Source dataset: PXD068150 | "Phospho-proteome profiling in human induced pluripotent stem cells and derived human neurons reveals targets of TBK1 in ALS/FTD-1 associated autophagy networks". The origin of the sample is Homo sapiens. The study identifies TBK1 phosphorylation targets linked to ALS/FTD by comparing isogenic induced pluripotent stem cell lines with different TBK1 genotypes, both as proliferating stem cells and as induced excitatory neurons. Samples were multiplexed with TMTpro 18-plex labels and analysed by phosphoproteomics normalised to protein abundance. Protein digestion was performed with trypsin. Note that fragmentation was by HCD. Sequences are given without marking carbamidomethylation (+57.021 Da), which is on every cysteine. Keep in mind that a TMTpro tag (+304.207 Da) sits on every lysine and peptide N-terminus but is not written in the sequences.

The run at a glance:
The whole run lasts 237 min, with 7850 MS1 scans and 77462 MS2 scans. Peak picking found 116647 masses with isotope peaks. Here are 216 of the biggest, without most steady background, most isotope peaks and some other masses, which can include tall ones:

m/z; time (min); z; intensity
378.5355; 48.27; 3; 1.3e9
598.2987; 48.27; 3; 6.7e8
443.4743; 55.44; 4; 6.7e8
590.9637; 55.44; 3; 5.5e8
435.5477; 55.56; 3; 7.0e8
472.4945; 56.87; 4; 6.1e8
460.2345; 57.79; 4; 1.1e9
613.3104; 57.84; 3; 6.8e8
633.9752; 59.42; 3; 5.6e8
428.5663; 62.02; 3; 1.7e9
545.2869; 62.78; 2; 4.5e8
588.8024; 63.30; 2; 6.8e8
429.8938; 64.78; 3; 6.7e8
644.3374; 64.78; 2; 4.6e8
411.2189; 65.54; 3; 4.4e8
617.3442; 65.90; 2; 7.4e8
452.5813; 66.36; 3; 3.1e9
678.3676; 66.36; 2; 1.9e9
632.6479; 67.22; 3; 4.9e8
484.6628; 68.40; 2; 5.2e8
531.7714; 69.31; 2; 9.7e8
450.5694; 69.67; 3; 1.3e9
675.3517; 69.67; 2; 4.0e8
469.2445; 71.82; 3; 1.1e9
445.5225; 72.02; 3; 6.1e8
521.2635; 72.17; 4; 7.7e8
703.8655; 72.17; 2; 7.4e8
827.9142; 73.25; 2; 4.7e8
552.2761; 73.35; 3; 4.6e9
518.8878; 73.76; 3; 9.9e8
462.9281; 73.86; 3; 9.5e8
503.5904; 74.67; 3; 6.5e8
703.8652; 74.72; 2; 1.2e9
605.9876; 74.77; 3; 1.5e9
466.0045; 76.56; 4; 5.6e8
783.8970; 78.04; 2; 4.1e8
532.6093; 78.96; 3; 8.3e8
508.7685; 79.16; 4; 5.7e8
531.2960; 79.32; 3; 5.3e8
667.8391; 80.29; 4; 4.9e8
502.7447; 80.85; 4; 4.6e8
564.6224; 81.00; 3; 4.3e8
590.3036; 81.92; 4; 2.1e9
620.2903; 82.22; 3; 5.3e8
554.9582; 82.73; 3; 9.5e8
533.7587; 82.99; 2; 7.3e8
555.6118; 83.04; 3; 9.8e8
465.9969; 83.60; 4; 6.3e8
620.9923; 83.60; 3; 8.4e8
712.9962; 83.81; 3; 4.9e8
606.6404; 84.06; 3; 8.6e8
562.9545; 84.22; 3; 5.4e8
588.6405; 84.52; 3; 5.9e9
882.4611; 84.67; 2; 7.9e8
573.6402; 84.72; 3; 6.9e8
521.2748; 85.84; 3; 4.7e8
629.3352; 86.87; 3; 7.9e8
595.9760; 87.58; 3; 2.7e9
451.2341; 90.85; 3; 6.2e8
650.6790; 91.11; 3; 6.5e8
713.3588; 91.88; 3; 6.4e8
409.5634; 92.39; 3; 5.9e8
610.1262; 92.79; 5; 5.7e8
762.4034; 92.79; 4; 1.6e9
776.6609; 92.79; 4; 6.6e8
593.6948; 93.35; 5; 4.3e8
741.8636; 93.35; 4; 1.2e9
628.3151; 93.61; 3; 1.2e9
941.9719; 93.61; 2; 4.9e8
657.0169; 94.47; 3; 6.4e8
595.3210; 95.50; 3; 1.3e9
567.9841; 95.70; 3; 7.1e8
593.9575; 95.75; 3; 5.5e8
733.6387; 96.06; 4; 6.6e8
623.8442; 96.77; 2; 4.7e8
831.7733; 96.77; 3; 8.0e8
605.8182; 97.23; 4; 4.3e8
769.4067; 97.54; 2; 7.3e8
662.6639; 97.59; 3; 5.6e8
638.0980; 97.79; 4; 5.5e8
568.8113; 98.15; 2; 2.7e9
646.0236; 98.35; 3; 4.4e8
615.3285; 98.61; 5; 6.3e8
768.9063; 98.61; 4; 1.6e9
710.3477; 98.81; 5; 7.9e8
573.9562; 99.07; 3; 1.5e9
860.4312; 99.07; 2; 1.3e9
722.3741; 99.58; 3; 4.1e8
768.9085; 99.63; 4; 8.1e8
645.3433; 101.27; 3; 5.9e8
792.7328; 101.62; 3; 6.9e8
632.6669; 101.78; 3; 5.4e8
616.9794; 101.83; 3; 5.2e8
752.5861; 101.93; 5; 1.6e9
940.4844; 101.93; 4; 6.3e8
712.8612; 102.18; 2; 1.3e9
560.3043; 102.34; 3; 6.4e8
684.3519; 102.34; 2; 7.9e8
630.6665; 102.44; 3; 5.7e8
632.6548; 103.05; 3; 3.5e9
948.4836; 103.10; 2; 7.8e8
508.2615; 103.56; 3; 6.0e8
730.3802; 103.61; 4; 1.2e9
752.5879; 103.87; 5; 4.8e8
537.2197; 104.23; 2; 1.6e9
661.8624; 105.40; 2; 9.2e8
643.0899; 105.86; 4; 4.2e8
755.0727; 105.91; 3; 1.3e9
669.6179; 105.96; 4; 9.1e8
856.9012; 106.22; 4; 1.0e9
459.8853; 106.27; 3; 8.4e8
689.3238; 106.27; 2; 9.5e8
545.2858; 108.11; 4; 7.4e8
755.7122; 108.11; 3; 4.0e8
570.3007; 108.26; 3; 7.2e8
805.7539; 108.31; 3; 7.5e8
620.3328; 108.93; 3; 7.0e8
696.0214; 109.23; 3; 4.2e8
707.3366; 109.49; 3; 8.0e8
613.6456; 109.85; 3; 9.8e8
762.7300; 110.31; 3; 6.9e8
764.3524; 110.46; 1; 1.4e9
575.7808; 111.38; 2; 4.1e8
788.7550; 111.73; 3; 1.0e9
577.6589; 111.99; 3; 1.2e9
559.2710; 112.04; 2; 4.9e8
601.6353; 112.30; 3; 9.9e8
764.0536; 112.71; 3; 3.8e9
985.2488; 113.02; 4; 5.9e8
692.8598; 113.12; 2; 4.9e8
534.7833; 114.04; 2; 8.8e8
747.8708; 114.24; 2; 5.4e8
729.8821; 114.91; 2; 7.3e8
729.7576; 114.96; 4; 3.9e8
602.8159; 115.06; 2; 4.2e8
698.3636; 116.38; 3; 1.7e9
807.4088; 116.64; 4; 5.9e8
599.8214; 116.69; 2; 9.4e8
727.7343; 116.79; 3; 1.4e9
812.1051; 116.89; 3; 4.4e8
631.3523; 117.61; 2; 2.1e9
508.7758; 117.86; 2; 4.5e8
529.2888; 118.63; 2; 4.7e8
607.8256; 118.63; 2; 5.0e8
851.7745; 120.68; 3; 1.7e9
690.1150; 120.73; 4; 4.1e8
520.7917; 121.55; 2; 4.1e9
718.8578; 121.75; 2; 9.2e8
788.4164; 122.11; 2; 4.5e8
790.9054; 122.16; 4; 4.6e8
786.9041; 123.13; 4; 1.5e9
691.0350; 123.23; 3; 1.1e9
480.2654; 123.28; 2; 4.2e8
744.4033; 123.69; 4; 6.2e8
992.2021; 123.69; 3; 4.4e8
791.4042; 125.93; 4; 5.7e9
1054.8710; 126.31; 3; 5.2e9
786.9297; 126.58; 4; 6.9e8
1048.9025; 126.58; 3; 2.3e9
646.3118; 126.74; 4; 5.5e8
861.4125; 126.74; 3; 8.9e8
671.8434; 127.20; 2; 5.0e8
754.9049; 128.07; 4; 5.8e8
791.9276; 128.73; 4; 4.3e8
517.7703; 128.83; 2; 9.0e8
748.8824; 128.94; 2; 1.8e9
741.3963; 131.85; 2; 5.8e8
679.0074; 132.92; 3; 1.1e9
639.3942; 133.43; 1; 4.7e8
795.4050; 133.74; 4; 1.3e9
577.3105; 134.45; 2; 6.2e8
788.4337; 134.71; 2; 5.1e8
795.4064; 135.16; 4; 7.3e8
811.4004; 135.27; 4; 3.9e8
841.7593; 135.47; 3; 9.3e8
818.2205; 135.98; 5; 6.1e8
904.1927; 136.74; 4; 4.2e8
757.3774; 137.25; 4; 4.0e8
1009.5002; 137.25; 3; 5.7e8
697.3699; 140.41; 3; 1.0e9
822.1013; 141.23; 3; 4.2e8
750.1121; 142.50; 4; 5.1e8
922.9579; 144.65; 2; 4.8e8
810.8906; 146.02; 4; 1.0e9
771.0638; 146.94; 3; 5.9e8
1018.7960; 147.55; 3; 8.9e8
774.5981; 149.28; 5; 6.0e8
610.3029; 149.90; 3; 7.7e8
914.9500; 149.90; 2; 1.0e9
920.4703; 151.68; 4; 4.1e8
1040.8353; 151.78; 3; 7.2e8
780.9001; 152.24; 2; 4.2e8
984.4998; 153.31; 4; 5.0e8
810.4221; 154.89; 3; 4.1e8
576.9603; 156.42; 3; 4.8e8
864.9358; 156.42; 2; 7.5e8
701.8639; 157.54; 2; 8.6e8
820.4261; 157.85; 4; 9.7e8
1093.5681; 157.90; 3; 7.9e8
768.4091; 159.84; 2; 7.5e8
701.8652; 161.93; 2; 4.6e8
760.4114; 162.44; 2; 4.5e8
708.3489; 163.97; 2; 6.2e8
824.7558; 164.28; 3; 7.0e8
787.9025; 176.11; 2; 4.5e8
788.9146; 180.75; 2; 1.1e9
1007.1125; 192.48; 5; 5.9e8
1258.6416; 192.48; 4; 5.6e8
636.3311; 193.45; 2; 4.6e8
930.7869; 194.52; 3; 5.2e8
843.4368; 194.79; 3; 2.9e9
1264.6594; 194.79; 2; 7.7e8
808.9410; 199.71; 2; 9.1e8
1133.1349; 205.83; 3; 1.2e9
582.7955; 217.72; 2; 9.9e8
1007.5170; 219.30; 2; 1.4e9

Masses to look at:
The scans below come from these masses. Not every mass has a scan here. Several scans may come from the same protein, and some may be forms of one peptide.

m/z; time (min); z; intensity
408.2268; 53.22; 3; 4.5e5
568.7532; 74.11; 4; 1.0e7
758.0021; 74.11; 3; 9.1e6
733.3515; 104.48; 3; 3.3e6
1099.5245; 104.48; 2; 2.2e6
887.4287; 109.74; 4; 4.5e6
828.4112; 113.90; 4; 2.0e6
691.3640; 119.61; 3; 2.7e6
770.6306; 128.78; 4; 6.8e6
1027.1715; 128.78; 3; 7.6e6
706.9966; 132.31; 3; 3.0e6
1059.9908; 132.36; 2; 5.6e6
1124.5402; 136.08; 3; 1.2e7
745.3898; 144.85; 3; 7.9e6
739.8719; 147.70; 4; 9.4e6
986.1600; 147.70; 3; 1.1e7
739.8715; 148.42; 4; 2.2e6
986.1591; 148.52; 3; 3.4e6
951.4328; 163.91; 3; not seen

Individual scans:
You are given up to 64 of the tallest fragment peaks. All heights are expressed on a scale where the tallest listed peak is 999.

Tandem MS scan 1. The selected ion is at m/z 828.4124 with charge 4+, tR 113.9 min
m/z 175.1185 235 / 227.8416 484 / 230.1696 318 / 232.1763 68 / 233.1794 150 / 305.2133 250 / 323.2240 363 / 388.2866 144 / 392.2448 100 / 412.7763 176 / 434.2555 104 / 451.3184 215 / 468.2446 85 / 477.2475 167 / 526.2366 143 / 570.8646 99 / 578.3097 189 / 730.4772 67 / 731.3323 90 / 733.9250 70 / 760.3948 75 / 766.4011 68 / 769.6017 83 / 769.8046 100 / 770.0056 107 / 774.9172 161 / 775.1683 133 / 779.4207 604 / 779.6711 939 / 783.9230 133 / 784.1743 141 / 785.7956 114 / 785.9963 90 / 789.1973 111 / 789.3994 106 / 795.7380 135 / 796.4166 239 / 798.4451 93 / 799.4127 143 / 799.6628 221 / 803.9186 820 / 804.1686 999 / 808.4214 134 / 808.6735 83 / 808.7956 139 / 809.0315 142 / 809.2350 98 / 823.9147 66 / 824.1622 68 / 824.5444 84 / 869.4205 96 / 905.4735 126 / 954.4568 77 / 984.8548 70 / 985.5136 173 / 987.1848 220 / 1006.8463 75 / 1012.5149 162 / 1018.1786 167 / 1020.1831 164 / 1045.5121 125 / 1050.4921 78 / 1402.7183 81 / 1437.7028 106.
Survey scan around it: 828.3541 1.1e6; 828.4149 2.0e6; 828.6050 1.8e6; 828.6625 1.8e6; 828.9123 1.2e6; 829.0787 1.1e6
Fragment matches:
y_1	451.32
y_4^2	570.86
y_8^2	733.93
y_9^2	798.45
b_1	392.24
b_2	824.54
b_2^2	412.78
prec-98^4	803.92
whole tag	305.21
prec-98^4 M+1	804.17
Match: SKPS[Phospho]S[Phospho]SEEDEGPGDKQEK
Posterior probability: 35%
Alternatives: SKPS[Phospho]SS[Phospho]EEDEGPGDKQEK, probability 30%; SKPSS[Phospho]S[Phospho]EEDEGPGDKQEK, probability 25%

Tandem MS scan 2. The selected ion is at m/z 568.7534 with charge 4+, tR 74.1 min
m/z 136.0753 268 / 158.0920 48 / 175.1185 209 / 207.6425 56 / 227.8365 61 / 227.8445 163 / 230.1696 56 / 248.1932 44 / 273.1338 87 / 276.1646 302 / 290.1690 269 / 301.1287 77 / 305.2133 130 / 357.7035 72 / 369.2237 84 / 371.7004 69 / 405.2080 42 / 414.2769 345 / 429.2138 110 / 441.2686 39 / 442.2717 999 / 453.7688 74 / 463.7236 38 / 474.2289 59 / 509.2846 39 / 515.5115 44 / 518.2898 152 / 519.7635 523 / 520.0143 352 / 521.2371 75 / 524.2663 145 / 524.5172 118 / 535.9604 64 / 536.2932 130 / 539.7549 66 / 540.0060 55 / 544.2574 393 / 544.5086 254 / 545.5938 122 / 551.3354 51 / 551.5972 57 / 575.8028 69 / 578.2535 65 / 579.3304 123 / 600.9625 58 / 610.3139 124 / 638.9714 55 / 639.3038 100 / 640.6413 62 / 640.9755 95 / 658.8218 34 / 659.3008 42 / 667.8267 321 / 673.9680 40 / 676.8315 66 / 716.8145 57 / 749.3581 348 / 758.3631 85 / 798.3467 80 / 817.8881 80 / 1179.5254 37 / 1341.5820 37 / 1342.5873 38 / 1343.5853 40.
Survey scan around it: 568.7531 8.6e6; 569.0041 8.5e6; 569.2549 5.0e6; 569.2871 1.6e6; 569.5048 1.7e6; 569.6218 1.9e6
Fragment matches:
y_1	175.12
y_2	276.16
y_3	405.21
b_1	442.27
b_2	579.33
b_2^2	290.17
b_3^2	371.70
b_4^2	429.21
y_1-17	158.09
y_4-98	474.23
y_5-98^2	453.77
y_6-98^2	518.29
y_7-98^2	575.80
y_8-98^2	659.30
y_9-98^2	716.81
y_10-98^2	798.35
b_5-98^2	463.72
b_6-98^2	521.24
a_1	414.28
a_2	551.34
prec-98^4	544.26
int(HY-28)	273.13
int(HY)	301.13
Imm-Y	136.08
whole tag	305.21
prec-98^4 M+1	544.51
Match: HHYDS[Phospho]DEKS[Phospho]ETR
Posterior probability: 99%
Alternatives: nothing close

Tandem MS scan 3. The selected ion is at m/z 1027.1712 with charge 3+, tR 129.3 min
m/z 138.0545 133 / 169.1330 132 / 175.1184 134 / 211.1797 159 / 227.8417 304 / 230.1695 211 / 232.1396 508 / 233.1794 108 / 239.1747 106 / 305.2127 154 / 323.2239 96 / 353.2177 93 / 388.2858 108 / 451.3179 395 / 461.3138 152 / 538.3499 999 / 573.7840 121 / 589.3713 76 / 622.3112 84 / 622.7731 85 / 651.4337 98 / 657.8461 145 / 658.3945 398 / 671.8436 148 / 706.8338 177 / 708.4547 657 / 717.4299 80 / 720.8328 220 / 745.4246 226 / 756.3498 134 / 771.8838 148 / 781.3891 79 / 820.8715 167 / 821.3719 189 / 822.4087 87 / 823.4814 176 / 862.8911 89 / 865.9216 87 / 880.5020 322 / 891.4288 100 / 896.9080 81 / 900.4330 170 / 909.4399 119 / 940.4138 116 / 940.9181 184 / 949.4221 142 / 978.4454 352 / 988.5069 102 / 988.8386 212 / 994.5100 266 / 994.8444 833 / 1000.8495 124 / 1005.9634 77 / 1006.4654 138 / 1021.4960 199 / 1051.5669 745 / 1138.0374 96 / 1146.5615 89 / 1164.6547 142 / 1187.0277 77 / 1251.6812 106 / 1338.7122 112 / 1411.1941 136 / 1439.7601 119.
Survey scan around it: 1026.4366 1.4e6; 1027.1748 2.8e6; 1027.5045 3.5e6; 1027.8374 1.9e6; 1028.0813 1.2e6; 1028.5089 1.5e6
Fragment matches:
y_1	451.32
y_2	538.35
y_3	651.43
y_4	708.45
y_5	823.48
y_6	880.50
y_8	1051.57
y_9	1164.65
y_10	1251.68
y_11	1338.71
y_12	1439.76
b_1	461.31
b_2	589.37
b_8^2	622.77
b_10^2	720.83
b_11^2	756.35
b_12^2	820.87
b_3-18	658.39
b_4-98	745.42
b_8-98	1146.56
b_8-98^2	573.78
b_9-98^2	622.31
b_10-98^2	671.84
b_12-98^2	771.88
b_13-98^2	822.41
b_14-98^2	865.92
b_15-98^2	909.44
b_15-18^2	949.42
b_16-18^2	1005.96
prec-98^3	994.51
prec-17^3	1021.50
whole tag	305.21
b_12^2 M+1	821.37
prec-98^3 M+1	994.84
b_16-18^2 M+1	1006.47
Match: RQSS[Phospho]PSCGPVAETSSIGNGDGISK
Posterior probability: 60%
Alternatives: RQS[Phospho]SPSCGPVAETSSIGNGDGISK, probability 20%; RQSSPS[Phospho]CGPVAETSSIGNGDGISK, probability 15%

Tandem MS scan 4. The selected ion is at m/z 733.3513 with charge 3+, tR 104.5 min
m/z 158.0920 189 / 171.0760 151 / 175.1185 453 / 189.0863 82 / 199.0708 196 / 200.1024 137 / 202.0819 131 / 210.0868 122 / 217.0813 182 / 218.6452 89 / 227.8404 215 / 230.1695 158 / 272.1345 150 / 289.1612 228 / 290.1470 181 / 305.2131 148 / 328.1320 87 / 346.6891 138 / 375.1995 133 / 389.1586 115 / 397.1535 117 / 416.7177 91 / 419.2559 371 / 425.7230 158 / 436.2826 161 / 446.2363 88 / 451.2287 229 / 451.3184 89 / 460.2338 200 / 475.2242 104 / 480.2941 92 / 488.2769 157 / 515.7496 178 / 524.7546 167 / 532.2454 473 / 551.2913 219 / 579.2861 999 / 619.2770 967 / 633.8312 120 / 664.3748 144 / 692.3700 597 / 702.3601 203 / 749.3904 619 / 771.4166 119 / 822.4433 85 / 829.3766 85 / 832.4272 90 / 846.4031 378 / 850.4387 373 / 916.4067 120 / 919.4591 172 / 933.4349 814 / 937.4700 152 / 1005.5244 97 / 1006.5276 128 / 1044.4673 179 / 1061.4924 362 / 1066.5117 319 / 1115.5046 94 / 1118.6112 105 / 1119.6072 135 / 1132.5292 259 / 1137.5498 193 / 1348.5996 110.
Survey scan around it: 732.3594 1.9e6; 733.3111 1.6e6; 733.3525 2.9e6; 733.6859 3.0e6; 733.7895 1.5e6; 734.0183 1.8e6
Fragment matches:
y_1	175.12
y_2	289.16
y_4	475.22
y_5	532.25
y_6	619.28
y_8	846.40
y_9	933.43
y_10	1061.49
y_11	1132.53
y_13	1348.60
b_1	419.26
b_2	579.29
b_3	692.37
b_4	749.39
b_5	850.44
b_6	937.47
b_7	1066.51
b_8	1137.55
y_1-17	158.09
y_2-17	272.13
y_8-17	829.38
y_9-17	916.41
y_10-17	1044.47
y_11-17	1115.50
b_5-18	832.43
b_6-18	919.46
a_2	551.29
a_3	664.37
a_5	822.44
int(TS-18)	171.08
int(TS)	189.09
int(SE-18)	199.07
int(AQ)	200.10
int(SN)	202.08
int(SE)	217.08
whole tag	305.21
Match: NCLGTSEAQSNLSGGENR
Posterior probability: 99%
Alternatives: nothing close

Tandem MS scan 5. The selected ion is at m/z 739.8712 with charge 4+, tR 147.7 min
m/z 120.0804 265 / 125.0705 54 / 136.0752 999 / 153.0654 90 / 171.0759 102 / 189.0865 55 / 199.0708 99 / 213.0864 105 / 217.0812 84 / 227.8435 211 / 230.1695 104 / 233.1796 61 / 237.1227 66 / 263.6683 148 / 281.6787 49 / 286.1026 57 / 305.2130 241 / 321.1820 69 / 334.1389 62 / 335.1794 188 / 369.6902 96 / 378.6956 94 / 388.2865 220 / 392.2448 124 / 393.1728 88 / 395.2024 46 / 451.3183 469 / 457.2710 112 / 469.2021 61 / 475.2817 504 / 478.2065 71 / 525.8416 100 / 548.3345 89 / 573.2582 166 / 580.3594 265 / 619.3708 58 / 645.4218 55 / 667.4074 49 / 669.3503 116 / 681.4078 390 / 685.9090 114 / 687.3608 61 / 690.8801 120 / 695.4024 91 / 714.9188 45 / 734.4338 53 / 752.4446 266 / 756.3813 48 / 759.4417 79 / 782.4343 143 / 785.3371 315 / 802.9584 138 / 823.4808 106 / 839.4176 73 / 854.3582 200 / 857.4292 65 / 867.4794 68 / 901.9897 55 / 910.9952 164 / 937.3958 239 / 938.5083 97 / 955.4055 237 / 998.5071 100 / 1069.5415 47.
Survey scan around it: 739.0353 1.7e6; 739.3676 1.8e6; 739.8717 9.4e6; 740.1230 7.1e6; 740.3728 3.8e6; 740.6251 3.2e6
Fragment matches:
y_1	451.32
y_2	580.36
y_3	681.41
y_4	752.44
y_5	823.48
y_6	938.51
y_7^2	685.91
y_8^2	759.44
y_9^2	802.96
y_10^2	867.48
y_11^2	911.00
b_1	392.24
b_2	573.26
b_4	785.34
y_2-18^2	281.68
y_4-18	734.43
y_11-18^2	901.99
b_2-98	475.28
b_4-98	687.36
b_5-18	854.36
b_6-18	955.41
int(ST-18)	171.08
int(ST)	189.09
int(SE-18)	199.07
int(PD)	213.09
int(SE)	217.08
int(KD)	548.33
int(KDA)	619.37
int(SFK)	667.41
int(FKD)	695.40
int(SFKD)	782.43
Imm-F	120.08
Imm-Y	136.08
whole tag	305.21
Match: ST[Phospho]PDSTYSESFKDAATEK
Posterior probability: 98%
Alternatives: nothing close

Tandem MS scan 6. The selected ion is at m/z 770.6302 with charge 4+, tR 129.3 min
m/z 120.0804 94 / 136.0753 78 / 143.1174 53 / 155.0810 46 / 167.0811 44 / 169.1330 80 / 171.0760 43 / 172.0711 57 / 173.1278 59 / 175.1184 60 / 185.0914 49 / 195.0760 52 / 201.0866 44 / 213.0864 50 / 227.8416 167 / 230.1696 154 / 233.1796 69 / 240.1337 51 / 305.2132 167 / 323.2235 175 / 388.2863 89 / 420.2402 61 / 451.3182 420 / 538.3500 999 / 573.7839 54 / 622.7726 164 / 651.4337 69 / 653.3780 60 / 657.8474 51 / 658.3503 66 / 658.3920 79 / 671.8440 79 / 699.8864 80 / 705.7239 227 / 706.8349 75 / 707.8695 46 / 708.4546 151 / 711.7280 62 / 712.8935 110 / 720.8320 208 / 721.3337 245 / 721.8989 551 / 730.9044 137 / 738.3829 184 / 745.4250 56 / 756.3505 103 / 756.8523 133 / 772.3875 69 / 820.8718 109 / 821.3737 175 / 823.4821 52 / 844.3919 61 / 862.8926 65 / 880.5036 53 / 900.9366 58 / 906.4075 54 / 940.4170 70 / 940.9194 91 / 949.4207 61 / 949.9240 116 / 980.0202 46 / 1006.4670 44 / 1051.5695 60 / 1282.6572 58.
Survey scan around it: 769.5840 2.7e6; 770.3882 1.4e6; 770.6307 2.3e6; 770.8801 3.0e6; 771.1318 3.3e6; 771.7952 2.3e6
Fragment matches:
y_1	451.32
y_2	538.35
y_3	651.43
y_4	708.45
y_5	823.48
y_6	880.50
y_8	1051.57
b_8^2	622.77
b_10^2	720.83
b_11^2	756.35
b_12^2	820.87
b_3-18	658.39
b_4-98	745.43
b_8-98^2	573.78
b_10-98^2	671.84
b_15-18^2	949.42
int(GP)	155.08
int(PS-18)	167.08
int(GN)	172.07
int(PS)	185.09
int(AE)	201.09
whole tag	305.21
b_10^2 M+1	721.33
b_11^2 M+1	756.85
b_12^2 M+1	821.37
b_15-18^2 M+1	949.92
Match: RQSS[Phospho]PSCGPVAETSSIGNGDGISK
Posterior probability: 70%
Alternatives: RQSSPS[Phospho]CGPVAETSSIGNGDGISK, probability 20%; RQS[Phospho]SPSCGPVAETSSIGNGDGISK, probability 10%

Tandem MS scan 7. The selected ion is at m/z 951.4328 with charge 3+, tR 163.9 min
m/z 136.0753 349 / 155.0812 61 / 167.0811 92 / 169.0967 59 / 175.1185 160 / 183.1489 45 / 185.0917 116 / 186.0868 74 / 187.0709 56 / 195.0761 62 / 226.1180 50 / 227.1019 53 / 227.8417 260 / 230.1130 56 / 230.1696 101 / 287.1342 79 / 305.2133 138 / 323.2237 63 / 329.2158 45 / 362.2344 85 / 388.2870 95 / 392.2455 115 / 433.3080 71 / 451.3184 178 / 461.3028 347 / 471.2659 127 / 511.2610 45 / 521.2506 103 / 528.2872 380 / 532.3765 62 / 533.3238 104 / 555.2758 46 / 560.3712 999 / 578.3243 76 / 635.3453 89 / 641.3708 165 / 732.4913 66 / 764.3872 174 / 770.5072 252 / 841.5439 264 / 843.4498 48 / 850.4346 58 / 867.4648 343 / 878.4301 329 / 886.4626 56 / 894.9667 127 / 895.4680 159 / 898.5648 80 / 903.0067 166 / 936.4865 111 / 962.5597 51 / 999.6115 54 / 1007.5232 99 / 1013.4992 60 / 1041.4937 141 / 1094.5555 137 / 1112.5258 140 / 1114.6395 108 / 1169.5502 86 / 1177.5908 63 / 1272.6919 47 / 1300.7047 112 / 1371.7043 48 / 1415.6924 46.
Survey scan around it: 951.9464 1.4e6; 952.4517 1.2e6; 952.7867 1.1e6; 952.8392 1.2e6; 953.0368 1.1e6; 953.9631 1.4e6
Fragment matches:
y_1	175.12
y_4	471.27
y_5	528.29
y_6	641.37
y_8	867.46
b_1	392.25
b_2	578.32
b_3	635.35
b_4	764.39
b_5	878.43
b_6	1041.49
b_7	1112.53
b_8	1169.55
y_5-17	511.26
y_8-17	850.43
y_9-98	936.49
y_10-98	1007.52
y_11-98	1094.56
a_6	1013.50
int(GPA)	226.12
Imm-Y	136.08
whole tag	305.21
Match: SWGENYAGSSGLM[Oxidation]SAS[Phospho]PELGPAQR
Posterior probability: 98%
Alternatives: nothing close

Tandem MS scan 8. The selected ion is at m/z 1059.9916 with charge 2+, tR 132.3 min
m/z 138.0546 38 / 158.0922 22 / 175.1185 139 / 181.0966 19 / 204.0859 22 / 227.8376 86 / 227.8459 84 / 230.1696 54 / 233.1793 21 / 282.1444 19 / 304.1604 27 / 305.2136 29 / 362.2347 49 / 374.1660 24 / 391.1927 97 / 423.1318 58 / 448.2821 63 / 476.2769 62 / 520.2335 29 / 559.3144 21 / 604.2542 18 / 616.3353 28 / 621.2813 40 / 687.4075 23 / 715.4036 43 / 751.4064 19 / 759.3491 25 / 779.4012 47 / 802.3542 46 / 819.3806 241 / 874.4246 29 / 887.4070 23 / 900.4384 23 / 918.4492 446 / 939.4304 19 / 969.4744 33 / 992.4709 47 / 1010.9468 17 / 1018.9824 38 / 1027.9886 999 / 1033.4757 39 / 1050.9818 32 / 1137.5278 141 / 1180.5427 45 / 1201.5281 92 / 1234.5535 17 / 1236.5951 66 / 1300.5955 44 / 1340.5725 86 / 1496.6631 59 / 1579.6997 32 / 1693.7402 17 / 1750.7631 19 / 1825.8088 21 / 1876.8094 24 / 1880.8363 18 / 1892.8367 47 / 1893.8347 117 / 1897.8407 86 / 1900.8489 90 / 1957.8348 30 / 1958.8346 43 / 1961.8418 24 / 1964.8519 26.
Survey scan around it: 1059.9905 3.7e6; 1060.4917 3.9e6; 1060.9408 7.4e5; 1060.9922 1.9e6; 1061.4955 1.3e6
Fragment matches:
y_1	175.12
y_2	304.16
y_3	391.19
y_4	520.23
y_5	621.28
y_7	819.38
y_8	918.45
y_9	1033.48
y_10	1180.54
y_11	1340.57
y_13	1496.66
b_1	362.23
b_2	476.28
b_5	779.40
b_6	939.43
b_8	1201.53
b_9	1300.60
y_1-17	158.09
y_3-17	374.17
y_5-17	604.25
y_7-17	802.35
y_8-18	900.44
y_14-64	1579.70
y_15-64	1693.74
b_3-64	559.31
b_4-64	616.34
b_5-64	715.40
b_8-64	1137.53
b_9-64	1236.60
a_2	448.28
a_5	751.41
prec-64^2	1027.99
prec-18^2	1050.98
int(CFD)	423.13
whole tag	305.21
Match: GNM[Oxidation]GVCFDVPTTESER
Posterior probability: 99%
Alternatives: nothing close

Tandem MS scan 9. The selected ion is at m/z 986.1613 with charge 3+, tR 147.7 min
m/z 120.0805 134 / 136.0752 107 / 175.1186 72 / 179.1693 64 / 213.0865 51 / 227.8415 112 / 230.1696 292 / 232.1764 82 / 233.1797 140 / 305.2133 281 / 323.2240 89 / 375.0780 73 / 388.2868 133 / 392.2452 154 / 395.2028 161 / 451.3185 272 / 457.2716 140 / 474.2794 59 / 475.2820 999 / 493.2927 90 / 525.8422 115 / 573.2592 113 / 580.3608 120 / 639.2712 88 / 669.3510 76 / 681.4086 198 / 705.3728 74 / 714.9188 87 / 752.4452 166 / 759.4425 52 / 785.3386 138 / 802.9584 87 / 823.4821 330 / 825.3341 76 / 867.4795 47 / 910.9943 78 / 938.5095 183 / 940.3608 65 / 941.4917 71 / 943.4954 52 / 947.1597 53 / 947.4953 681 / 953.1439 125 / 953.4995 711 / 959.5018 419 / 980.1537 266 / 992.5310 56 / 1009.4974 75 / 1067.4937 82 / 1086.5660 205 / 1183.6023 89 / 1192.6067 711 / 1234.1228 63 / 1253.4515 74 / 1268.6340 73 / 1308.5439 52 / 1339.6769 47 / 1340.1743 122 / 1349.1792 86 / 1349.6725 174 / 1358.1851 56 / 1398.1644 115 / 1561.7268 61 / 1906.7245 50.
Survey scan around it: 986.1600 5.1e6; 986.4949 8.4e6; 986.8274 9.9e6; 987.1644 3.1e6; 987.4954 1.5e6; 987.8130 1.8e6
The same neutral mass as scan 5, at another charge and at about the same time. Shared peaks include scan 5's y_3, y_4, y_5, y_6, y_8^2, y_9^2, y_10^2 and y_11^2.
Fragment matches:
y_1	451.32
y_2	580.36
y_3	681.41
y_4	752.45
y_5	823.48
y_6	938.51
y_8^2	759.44
y_9^2	802.96
y_10^2	867.48
y_11^2	910.99
y_12^2	992.53
y_14^2	1086.57
y_16^2	1192.61
b_1	392.25
b_2	573.26
b_4	785.34
b_13^2	1067.49
y_16-18^2	1183.60
y_17-98^2	1234.12
b_2-98	475.28
prec-98^3	953.50
prec-18^3	980.15
int(PD)	213.09
Imm-F	120.08
Imm-Y	136.08
whole tag	305.21
Match: ST[Phospho]PDSTYSESFKDAATEK
Posterior probability: 85%
Alternatives: STPDS[Phospho]TYSESFKDAATEK, probability 10%

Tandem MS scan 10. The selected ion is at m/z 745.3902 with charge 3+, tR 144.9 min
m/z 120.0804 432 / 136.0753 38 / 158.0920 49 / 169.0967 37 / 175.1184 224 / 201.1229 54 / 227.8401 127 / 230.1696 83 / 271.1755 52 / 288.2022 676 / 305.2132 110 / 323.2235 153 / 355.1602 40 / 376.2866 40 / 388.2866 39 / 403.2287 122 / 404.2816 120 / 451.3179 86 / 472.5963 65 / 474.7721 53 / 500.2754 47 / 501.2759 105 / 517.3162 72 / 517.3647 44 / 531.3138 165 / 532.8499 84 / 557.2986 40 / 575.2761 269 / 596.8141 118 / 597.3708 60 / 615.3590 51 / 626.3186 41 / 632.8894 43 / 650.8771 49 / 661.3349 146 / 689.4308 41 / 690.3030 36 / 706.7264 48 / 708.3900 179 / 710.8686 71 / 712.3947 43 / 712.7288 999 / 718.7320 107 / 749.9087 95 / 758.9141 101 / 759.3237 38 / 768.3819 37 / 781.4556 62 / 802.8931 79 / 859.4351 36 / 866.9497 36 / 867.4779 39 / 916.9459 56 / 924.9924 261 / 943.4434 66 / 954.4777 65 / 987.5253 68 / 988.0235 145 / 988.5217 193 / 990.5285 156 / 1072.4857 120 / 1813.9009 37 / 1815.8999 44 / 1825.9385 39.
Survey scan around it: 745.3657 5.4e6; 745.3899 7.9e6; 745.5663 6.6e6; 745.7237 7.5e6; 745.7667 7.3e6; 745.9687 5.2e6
Fragment matches:
y_1	175.12
y_2	288.20
y_3	403.23
y_5	575.28
y_6	690.30
b_1	404.28
b_2	517.36
b_4^2	532.85
b_5^2	597.37
b_6^2	632.89
b_7^2	689.43
y_1-17	158.09
y_2-17	271.18
y_7-98	759.32
y_9-98	943.44
y_10-98	1072.49
y_13-98^2	866.95
b_9-98^2	781.46
b_11-98^2	867.48
b_12-98^2	924.99
a_1	376.29
prec-98^3	712.73
whole tag	305.21
Match: VIKDEALS[Phospho]DGDDLR
Posterior probability: 99%
Alternatives: nothing close

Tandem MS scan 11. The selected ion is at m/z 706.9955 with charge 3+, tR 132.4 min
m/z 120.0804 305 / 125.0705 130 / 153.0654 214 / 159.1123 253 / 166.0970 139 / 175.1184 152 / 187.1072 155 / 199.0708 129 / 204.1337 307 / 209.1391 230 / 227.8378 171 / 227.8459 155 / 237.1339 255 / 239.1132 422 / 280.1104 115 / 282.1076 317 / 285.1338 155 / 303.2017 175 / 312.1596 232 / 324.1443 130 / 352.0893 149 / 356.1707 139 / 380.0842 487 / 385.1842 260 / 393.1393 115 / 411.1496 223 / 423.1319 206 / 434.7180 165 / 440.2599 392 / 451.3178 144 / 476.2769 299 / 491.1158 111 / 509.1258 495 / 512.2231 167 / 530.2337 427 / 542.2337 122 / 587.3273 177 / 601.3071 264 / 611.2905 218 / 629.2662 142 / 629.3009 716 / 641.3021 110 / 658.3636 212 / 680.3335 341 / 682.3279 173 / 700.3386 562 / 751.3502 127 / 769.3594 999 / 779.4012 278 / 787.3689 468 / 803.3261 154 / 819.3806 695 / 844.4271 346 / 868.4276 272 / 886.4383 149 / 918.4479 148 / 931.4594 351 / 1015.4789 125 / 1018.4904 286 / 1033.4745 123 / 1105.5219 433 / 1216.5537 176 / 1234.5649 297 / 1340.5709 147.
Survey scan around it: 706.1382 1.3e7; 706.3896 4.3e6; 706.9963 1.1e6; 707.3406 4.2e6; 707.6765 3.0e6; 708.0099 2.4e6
Same neutral mass as scan 8, in a different charge state and at about the same time. The peaks in common include scan 8's b_2, b_5, y_1, y_7, y_8, y_9 and y_11.
Fragment matches:
y_1	175.12
y_7	819.38
y_8	918.45
y_9	1033.47
y_11	1340.57
b_2	476.28
b_4	680.33
b_5	779.40
Imm-F	120.08
Match: GNM[Oxidation]GVCFDVPTTESER
Posterior probability: 90%
Alternatives: nothing close

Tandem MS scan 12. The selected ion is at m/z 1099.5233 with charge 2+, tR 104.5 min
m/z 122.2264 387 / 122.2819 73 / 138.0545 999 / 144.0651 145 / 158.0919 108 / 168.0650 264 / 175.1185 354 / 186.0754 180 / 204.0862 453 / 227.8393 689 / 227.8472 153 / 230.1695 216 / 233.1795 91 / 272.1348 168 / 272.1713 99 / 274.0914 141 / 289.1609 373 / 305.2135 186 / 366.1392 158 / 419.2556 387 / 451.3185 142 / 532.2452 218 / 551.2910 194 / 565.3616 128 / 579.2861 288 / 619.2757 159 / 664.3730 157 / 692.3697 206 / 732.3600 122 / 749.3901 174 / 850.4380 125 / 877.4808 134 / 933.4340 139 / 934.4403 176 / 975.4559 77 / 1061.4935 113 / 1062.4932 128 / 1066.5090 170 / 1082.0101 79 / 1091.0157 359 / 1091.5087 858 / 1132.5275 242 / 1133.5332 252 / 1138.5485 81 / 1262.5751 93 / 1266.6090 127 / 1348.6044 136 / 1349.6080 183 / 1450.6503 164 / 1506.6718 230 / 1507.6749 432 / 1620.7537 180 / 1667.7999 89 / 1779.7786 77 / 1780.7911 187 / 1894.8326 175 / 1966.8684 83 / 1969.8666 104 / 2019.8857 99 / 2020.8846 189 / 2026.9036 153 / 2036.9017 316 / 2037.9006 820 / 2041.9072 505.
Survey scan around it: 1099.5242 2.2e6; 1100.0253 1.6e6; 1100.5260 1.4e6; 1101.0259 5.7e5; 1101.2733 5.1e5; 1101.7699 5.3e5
The same neutral mass as scan 4, in a different charge state and at about the same time. The peaks in common include that scan's y_1, y_2, y_5, y_6, y_9, y_10, y_11 and y_13.
Fragment matches:
y_1	175.12
y_2	289.16
y_5	532.25
y_6	619.28
y_7	732.36
y_9	933.43
y_10	1061.49
y_11	1132.53
y_13	1348.60
y_15	1506.67
y_17	1779.78
b_1	419.26
b_2	579.29
b_3	692.37
b_4	749.39
b_5	850.44
b_7	1066.51
y_1-17	158.09
y_2-17	272.13
a_2	551.29
a_3	664.37
prec-17^2	1091.02
whole tag	305.21
y_10 M+1	1062.49
prec-17^2 M+1	1091.51
y_11 M+1	1133.53
y_13 M+1	1349.61
Match: NCLGTSEAQSNLSGGENR
Posterior probability: 99%
Alternatives: nothing close

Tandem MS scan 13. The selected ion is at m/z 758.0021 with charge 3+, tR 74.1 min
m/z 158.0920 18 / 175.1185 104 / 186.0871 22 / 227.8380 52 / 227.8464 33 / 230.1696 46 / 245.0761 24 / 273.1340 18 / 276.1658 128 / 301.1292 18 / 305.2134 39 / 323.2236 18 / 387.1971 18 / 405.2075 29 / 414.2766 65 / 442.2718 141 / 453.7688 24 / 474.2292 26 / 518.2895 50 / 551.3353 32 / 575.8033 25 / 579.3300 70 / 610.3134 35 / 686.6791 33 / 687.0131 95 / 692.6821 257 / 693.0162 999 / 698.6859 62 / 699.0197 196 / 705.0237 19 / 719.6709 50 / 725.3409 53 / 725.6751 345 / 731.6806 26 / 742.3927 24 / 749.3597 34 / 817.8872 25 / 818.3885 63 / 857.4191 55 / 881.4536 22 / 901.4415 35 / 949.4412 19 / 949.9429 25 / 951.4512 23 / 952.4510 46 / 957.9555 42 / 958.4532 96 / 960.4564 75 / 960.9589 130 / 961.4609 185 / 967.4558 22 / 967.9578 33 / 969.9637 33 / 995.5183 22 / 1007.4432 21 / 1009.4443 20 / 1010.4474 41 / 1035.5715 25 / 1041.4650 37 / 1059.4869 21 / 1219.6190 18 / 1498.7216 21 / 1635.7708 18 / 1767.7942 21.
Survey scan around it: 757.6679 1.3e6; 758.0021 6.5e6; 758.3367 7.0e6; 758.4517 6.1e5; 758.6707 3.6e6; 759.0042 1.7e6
The same neutral mass as scan 2, in a different charge state and at about the same time. Shared peaks include scan 2's b_1, b_2, y_1, y_2 and y_3.
Fragment matches:
y_1	175.12
y_2	276.17
y_3	405.21
b_1	442.27
b_2	579.33
b_3	742.39
b_4	857.42
y_1-17	158.09
y_3-18	387.20
y_4-98	474.23
y_5-98^2	453.77
y_6-98	1035.57
y_6-98^2	518.29
y_7-98^2	575.80
b_6-98	1041.47
a_1	414.28
a_2	551.34
prec-98^3	725.34
whole tag	305.21
Match: HHYDS[Phospho]DEKS[Phospho]ETR
Posterior probability: 99%
Alternatives: nothing close

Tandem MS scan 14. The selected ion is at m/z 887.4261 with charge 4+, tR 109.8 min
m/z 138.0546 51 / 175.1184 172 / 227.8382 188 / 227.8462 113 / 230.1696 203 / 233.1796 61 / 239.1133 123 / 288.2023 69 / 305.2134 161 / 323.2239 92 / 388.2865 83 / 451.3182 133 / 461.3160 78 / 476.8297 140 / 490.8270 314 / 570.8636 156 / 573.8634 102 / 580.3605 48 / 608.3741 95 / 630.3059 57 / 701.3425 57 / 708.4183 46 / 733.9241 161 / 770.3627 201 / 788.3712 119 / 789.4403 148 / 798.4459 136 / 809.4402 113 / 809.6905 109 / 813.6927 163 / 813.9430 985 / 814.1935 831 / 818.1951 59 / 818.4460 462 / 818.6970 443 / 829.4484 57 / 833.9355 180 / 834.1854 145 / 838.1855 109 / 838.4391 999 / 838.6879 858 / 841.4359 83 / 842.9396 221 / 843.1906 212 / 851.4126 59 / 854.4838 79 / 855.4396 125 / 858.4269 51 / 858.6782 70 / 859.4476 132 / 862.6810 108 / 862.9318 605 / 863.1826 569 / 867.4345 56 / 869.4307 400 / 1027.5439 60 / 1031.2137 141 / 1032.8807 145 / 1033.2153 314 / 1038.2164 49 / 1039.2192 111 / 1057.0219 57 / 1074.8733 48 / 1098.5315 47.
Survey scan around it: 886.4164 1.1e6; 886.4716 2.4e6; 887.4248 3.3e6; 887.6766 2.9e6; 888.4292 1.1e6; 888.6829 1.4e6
Fragment matches:
y_1	451.32
y_2	580.36
y_3	708.42
y_4^2	570.86
y_8^2	733.92
y_9^2	798.45
b_1	461.32
b_3^2	490.83
y_9-18^2	789.44
b_5-98^2	573.86
prec-98^4	862.93
whole tag	305.21
prec-98^4 M+1	863.18
Match: RSKPS[Phospho]S[Phospho]S[Phospho]EEDEGPGDKQEK
Posterior probability: 90%
Alternatives: nothing close

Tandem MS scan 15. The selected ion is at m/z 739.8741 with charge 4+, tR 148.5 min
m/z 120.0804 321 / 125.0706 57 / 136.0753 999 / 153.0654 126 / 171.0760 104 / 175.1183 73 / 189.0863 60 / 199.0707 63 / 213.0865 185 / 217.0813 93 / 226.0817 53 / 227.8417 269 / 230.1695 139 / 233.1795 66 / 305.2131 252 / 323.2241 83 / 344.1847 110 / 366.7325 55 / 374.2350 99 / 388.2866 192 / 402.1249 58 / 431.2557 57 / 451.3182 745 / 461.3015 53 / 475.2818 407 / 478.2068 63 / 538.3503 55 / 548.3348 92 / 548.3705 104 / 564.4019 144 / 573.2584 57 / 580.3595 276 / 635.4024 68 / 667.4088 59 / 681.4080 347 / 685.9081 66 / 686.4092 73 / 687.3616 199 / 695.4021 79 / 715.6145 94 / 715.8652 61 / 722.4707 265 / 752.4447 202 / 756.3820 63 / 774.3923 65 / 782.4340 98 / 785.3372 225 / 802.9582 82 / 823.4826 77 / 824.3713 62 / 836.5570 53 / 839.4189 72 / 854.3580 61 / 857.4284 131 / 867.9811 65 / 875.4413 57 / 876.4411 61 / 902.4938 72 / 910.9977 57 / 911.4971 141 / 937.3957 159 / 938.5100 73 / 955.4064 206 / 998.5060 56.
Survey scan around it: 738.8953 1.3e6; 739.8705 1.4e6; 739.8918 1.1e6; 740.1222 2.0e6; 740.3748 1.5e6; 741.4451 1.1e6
Same neutral mass as scan 9, at another charge. A modification may sit on another residue here, which would move the fragments between the two sites. Shared peaks include that scan's y_1, y_2, y_3, y_4, y_5, y_6, y_9^2 and y_11^2.
Fragment matches:
y_1	451.32
y_2	580.36
y_3	681.41
y_4	752.44
y_5	823.48
y_6	938.51
y_7^2	685.91
y_9^2	802.96
y_11^2	911.00
b_2	573.26
b_4	785.34
b_2-98	475.28
b_4-98	687.36
b_5-98	774.39
b_5-18	854.36
b_6-98	875.44
b_6-18	955.41
int(ST-18)	171.08
int(ST)	189.09
int(SE-18)	199.07
int(PD)	213.09
int(SE)	217.08
int(KD)	548.33
int(SFK)	667.41
int(FKD)	695.40
int(SFKD)	782.43
Imm-F	120.08
Imm-Y	136.08
whole tag	305.21
y_7^2 M+1	686.41
b_6-98 M+1	876.44
Match: S[Phospho]TPDSTYSESFKDAATEK
Posterior probability: 55%
Alternatives: ST[Phospho]PDSTYSESFKDAATEK, probability 40%

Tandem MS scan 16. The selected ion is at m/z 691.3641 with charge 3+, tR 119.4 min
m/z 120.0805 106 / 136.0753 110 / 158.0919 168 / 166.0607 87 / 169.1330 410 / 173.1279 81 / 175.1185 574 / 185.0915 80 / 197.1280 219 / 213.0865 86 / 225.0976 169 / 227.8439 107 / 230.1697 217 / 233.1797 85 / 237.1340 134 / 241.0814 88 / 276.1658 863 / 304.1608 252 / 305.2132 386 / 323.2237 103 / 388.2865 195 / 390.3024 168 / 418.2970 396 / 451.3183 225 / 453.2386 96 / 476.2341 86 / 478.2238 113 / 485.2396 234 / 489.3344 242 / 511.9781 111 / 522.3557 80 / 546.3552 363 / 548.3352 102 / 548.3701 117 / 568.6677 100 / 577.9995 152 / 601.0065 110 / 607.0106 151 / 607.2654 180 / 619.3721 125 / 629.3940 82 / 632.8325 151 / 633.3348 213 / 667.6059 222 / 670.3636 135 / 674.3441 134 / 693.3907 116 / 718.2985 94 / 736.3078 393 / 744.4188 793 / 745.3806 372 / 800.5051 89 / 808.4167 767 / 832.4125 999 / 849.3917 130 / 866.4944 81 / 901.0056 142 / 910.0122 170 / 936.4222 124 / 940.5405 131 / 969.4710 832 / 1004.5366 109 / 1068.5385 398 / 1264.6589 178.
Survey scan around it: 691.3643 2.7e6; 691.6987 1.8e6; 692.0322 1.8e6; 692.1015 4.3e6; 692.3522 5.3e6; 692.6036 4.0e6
Fragment matches:
y_1	175.12
y_2	304.16
y_5	674.34
y_6	745.38
y_7	832.41
y_8	969.47
y_8^2	485.24
y_9	1068.54
y_11	1264.66
y_11^2	632.83
b_1	418.30
b_2	489.33
b_3	546.36
b_4	693.39
b_5	808.42
b_7	1004.54
y_1-17	158.09
y_8-18^2	476.23
b_4-64	629.39
b_5-64	744.42
b_7-64	940.54
a_1	390.30
int(PV-28)	169.13
int(DP-28)	185.09
int(PV)	197.13
int(DP)	213.09
int(HS)	225.10
int(VH)	237.13
whole tag	305.21
y_11^2 M+1	633.33
Match: IAGM[Oxidation]DPVVHSALQEER
Posterior probability: 99%
Alternatives: nothing close

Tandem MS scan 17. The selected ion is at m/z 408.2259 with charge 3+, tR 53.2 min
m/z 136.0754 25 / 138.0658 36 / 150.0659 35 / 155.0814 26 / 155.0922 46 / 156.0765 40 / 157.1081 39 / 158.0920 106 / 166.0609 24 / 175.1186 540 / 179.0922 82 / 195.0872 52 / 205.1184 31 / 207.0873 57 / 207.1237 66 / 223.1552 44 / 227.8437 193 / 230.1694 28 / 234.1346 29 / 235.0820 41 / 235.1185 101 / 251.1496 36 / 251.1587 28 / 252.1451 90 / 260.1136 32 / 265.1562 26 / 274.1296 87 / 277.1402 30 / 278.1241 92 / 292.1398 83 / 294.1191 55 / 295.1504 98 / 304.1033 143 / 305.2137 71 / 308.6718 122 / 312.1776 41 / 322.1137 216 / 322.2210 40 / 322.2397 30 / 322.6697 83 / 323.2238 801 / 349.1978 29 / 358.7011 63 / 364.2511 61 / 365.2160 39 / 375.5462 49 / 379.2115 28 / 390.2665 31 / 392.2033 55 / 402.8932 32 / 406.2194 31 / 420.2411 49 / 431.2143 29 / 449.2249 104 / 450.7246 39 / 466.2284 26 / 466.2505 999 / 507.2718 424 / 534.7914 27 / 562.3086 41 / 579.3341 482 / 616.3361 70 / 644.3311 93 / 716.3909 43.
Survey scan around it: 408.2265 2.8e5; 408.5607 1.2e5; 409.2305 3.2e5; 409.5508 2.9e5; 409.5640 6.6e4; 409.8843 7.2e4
Fragment matches:
y_1	175.12
y_2	312.18
y_3^2	205.12
y_4	466.25
y_5	579.33
y_6	716.39
y_6^2	358.70
b_1	420.24
b_2	507.27
b_3	644.33
b_3^2	322.67
b_4^2	379.21
y_1-18	157.11
y_1-17	158.09
y_2-17	295.15
y_3-17	392.20
y_4-17	449.22
y_5-17	562.31
a_3	616.34
int(GP)	155.08
int(PH-28)	207.12
int(HL-28)	223.16
int(PH)	235.12
int(HL)	251.15
int(GPH)	292.14
whole tag	305.21
Match: DSHLGPHR
Posterior probability: 99%
Alternatives: nothing close

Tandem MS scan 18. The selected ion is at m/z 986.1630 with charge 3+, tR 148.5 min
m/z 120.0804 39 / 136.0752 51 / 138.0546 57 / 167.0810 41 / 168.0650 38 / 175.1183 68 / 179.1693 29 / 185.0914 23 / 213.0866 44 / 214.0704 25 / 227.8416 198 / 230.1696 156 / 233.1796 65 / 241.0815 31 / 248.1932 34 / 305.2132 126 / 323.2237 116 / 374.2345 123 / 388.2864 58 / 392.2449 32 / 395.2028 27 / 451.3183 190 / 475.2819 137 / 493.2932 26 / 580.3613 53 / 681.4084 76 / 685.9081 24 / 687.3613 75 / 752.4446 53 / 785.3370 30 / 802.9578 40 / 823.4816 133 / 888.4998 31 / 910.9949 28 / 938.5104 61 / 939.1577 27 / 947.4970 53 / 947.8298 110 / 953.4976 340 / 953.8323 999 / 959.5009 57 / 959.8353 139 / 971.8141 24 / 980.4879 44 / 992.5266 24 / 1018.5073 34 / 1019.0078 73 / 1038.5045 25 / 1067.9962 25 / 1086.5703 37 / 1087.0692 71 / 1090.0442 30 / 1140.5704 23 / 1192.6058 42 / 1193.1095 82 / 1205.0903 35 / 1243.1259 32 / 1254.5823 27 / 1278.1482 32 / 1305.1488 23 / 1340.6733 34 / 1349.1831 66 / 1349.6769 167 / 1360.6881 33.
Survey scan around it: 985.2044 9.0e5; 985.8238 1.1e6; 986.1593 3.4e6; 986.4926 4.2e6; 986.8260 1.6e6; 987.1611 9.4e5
Same precursor as scan 9. The peaks in common include that scan's y_4, y_5, y_6, y_9^2, y_11^2, y_12^2, y_14^2 and y_16^2.
Fragment matches:
y_1	451.32
y_2	580.36
y_3	681.41
y_4	752.44
y_5	823.48
y_6	938.51
y_7^2	685.91
y_9^2	802.96
y_11^2	910.99
y_12^2	992.53
y_14^2	1086.57
y_16^2	1192.61
b_1	392.24
b_4	785.34
b_2-98	475.28
b_4-98	687.36
b_7-98	1038.50
b_9-98	1254.58
b_13-98^2	1018.51
prec-98^3	953.50
prec-17^3	980.49
Imm-F	120.08
Imm-Y	136.08
whole tag	305.21
prec-98^3 M+1	953.83
b_13-98^2 M+1	1019.01
y_14^2 M+1	1087.07
y_16^2 M+1	1193.11
Match: ST[Phospho]PDSTYSESFKDAATEK
Posterior probability: 80%
Alternatives: S[Phospho]TPDSTYSESFKDAATEK, probability 15%

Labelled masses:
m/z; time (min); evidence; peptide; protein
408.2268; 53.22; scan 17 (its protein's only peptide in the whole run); DSHLGPHR; PSEN1 (rests on one peptide)
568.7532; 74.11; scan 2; HHYDS[Phospho]DEKS[Phospho]ETR; DDX50
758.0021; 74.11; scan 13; HHYDS[Phospho]DEKS[Phospho]ETR; DDX50
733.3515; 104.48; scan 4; NCLGTSEAQSNLSGGENR; GRHL2
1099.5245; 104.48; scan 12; NCLGTSEAQSNLSGGENR; GRHL2
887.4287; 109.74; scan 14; RSKPS[Phospho]S[Phospho]S[Phospho]EEDEGPGDKQEK; XPC
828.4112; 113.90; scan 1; SKPS[Phospho]S[Phospho]SEEDEGPGDKQEK (site uncertain); XPC
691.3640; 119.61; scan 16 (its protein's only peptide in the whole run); IAGM[Oxidation]DPVVHSALQEER; PANK4 (rests on one peptide)
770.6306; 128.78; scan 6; RQSS[Phospho]PSCGPVAETSSIGNGDGISK (site uncertain); MAP4K5
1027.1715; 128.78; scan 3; RQSS[Phospho]PSCGPVAETSSIGNGDGISK (site uncertain); MAP4K5
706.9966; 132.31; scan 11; GNM[Oxidation]GVCFDVPTTESER; DDX50
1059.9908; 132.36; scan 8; GNM[Oxidation]GVCFDVPTTESER; DDX50
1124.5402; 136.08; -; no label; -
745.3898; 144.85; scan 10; VIKDEALS[Phospho]DGDDLR; XPC
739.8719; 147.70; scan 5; ST[Phospho]PDSTYSESFKDAATEK; GRHL2
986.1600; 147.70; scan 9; ST[Phospho]PDSTYSESFKDAATEK (site uncertain); GRHL2
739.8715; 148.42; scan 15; S[Phospho]TPDSTYSESFKDAATEK (site uncertain); GRHL2
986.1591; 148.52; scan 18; ST[Phospho]PDSTYSESFKDAATEK (site uncertain); GRHL2
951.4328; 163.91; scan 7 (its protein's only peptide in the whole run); SWGENYAGSSGLM[Oxidation]SAS[Phospho]PELGPAQR; PANK4 (rests on one peptide)

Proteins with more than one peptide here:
- Scans 1, 10 and 14: 3 peptides of DNA repair protein complementing XP-C cells (XPC, Q01831). These scans cover residues 87-100 and 393-411 of its 940 residues.
- Scans 2, 8, 11 and 13: 2 peptides of ATP-dependent RNA helicase DDX50 (DDX50, Q9BQ39). These scans cover residues 37-48 and 628-643 of its 737 residues.
- Scans 4, 5, 9, 12, 15 and 18: 2 peptides of Grainyhead-like protein 2 homolog (GRHL2, Q6ISB3). These scans cover residues 96-113 and 210-227 of its 625 residues.
- Scans 7 and 16: 2 peptides of 4'-phosphopantetheine phosphatase (PANK4, Q9NVE7). These scans cover residues 378-401 and 672-687 of its 773 residues.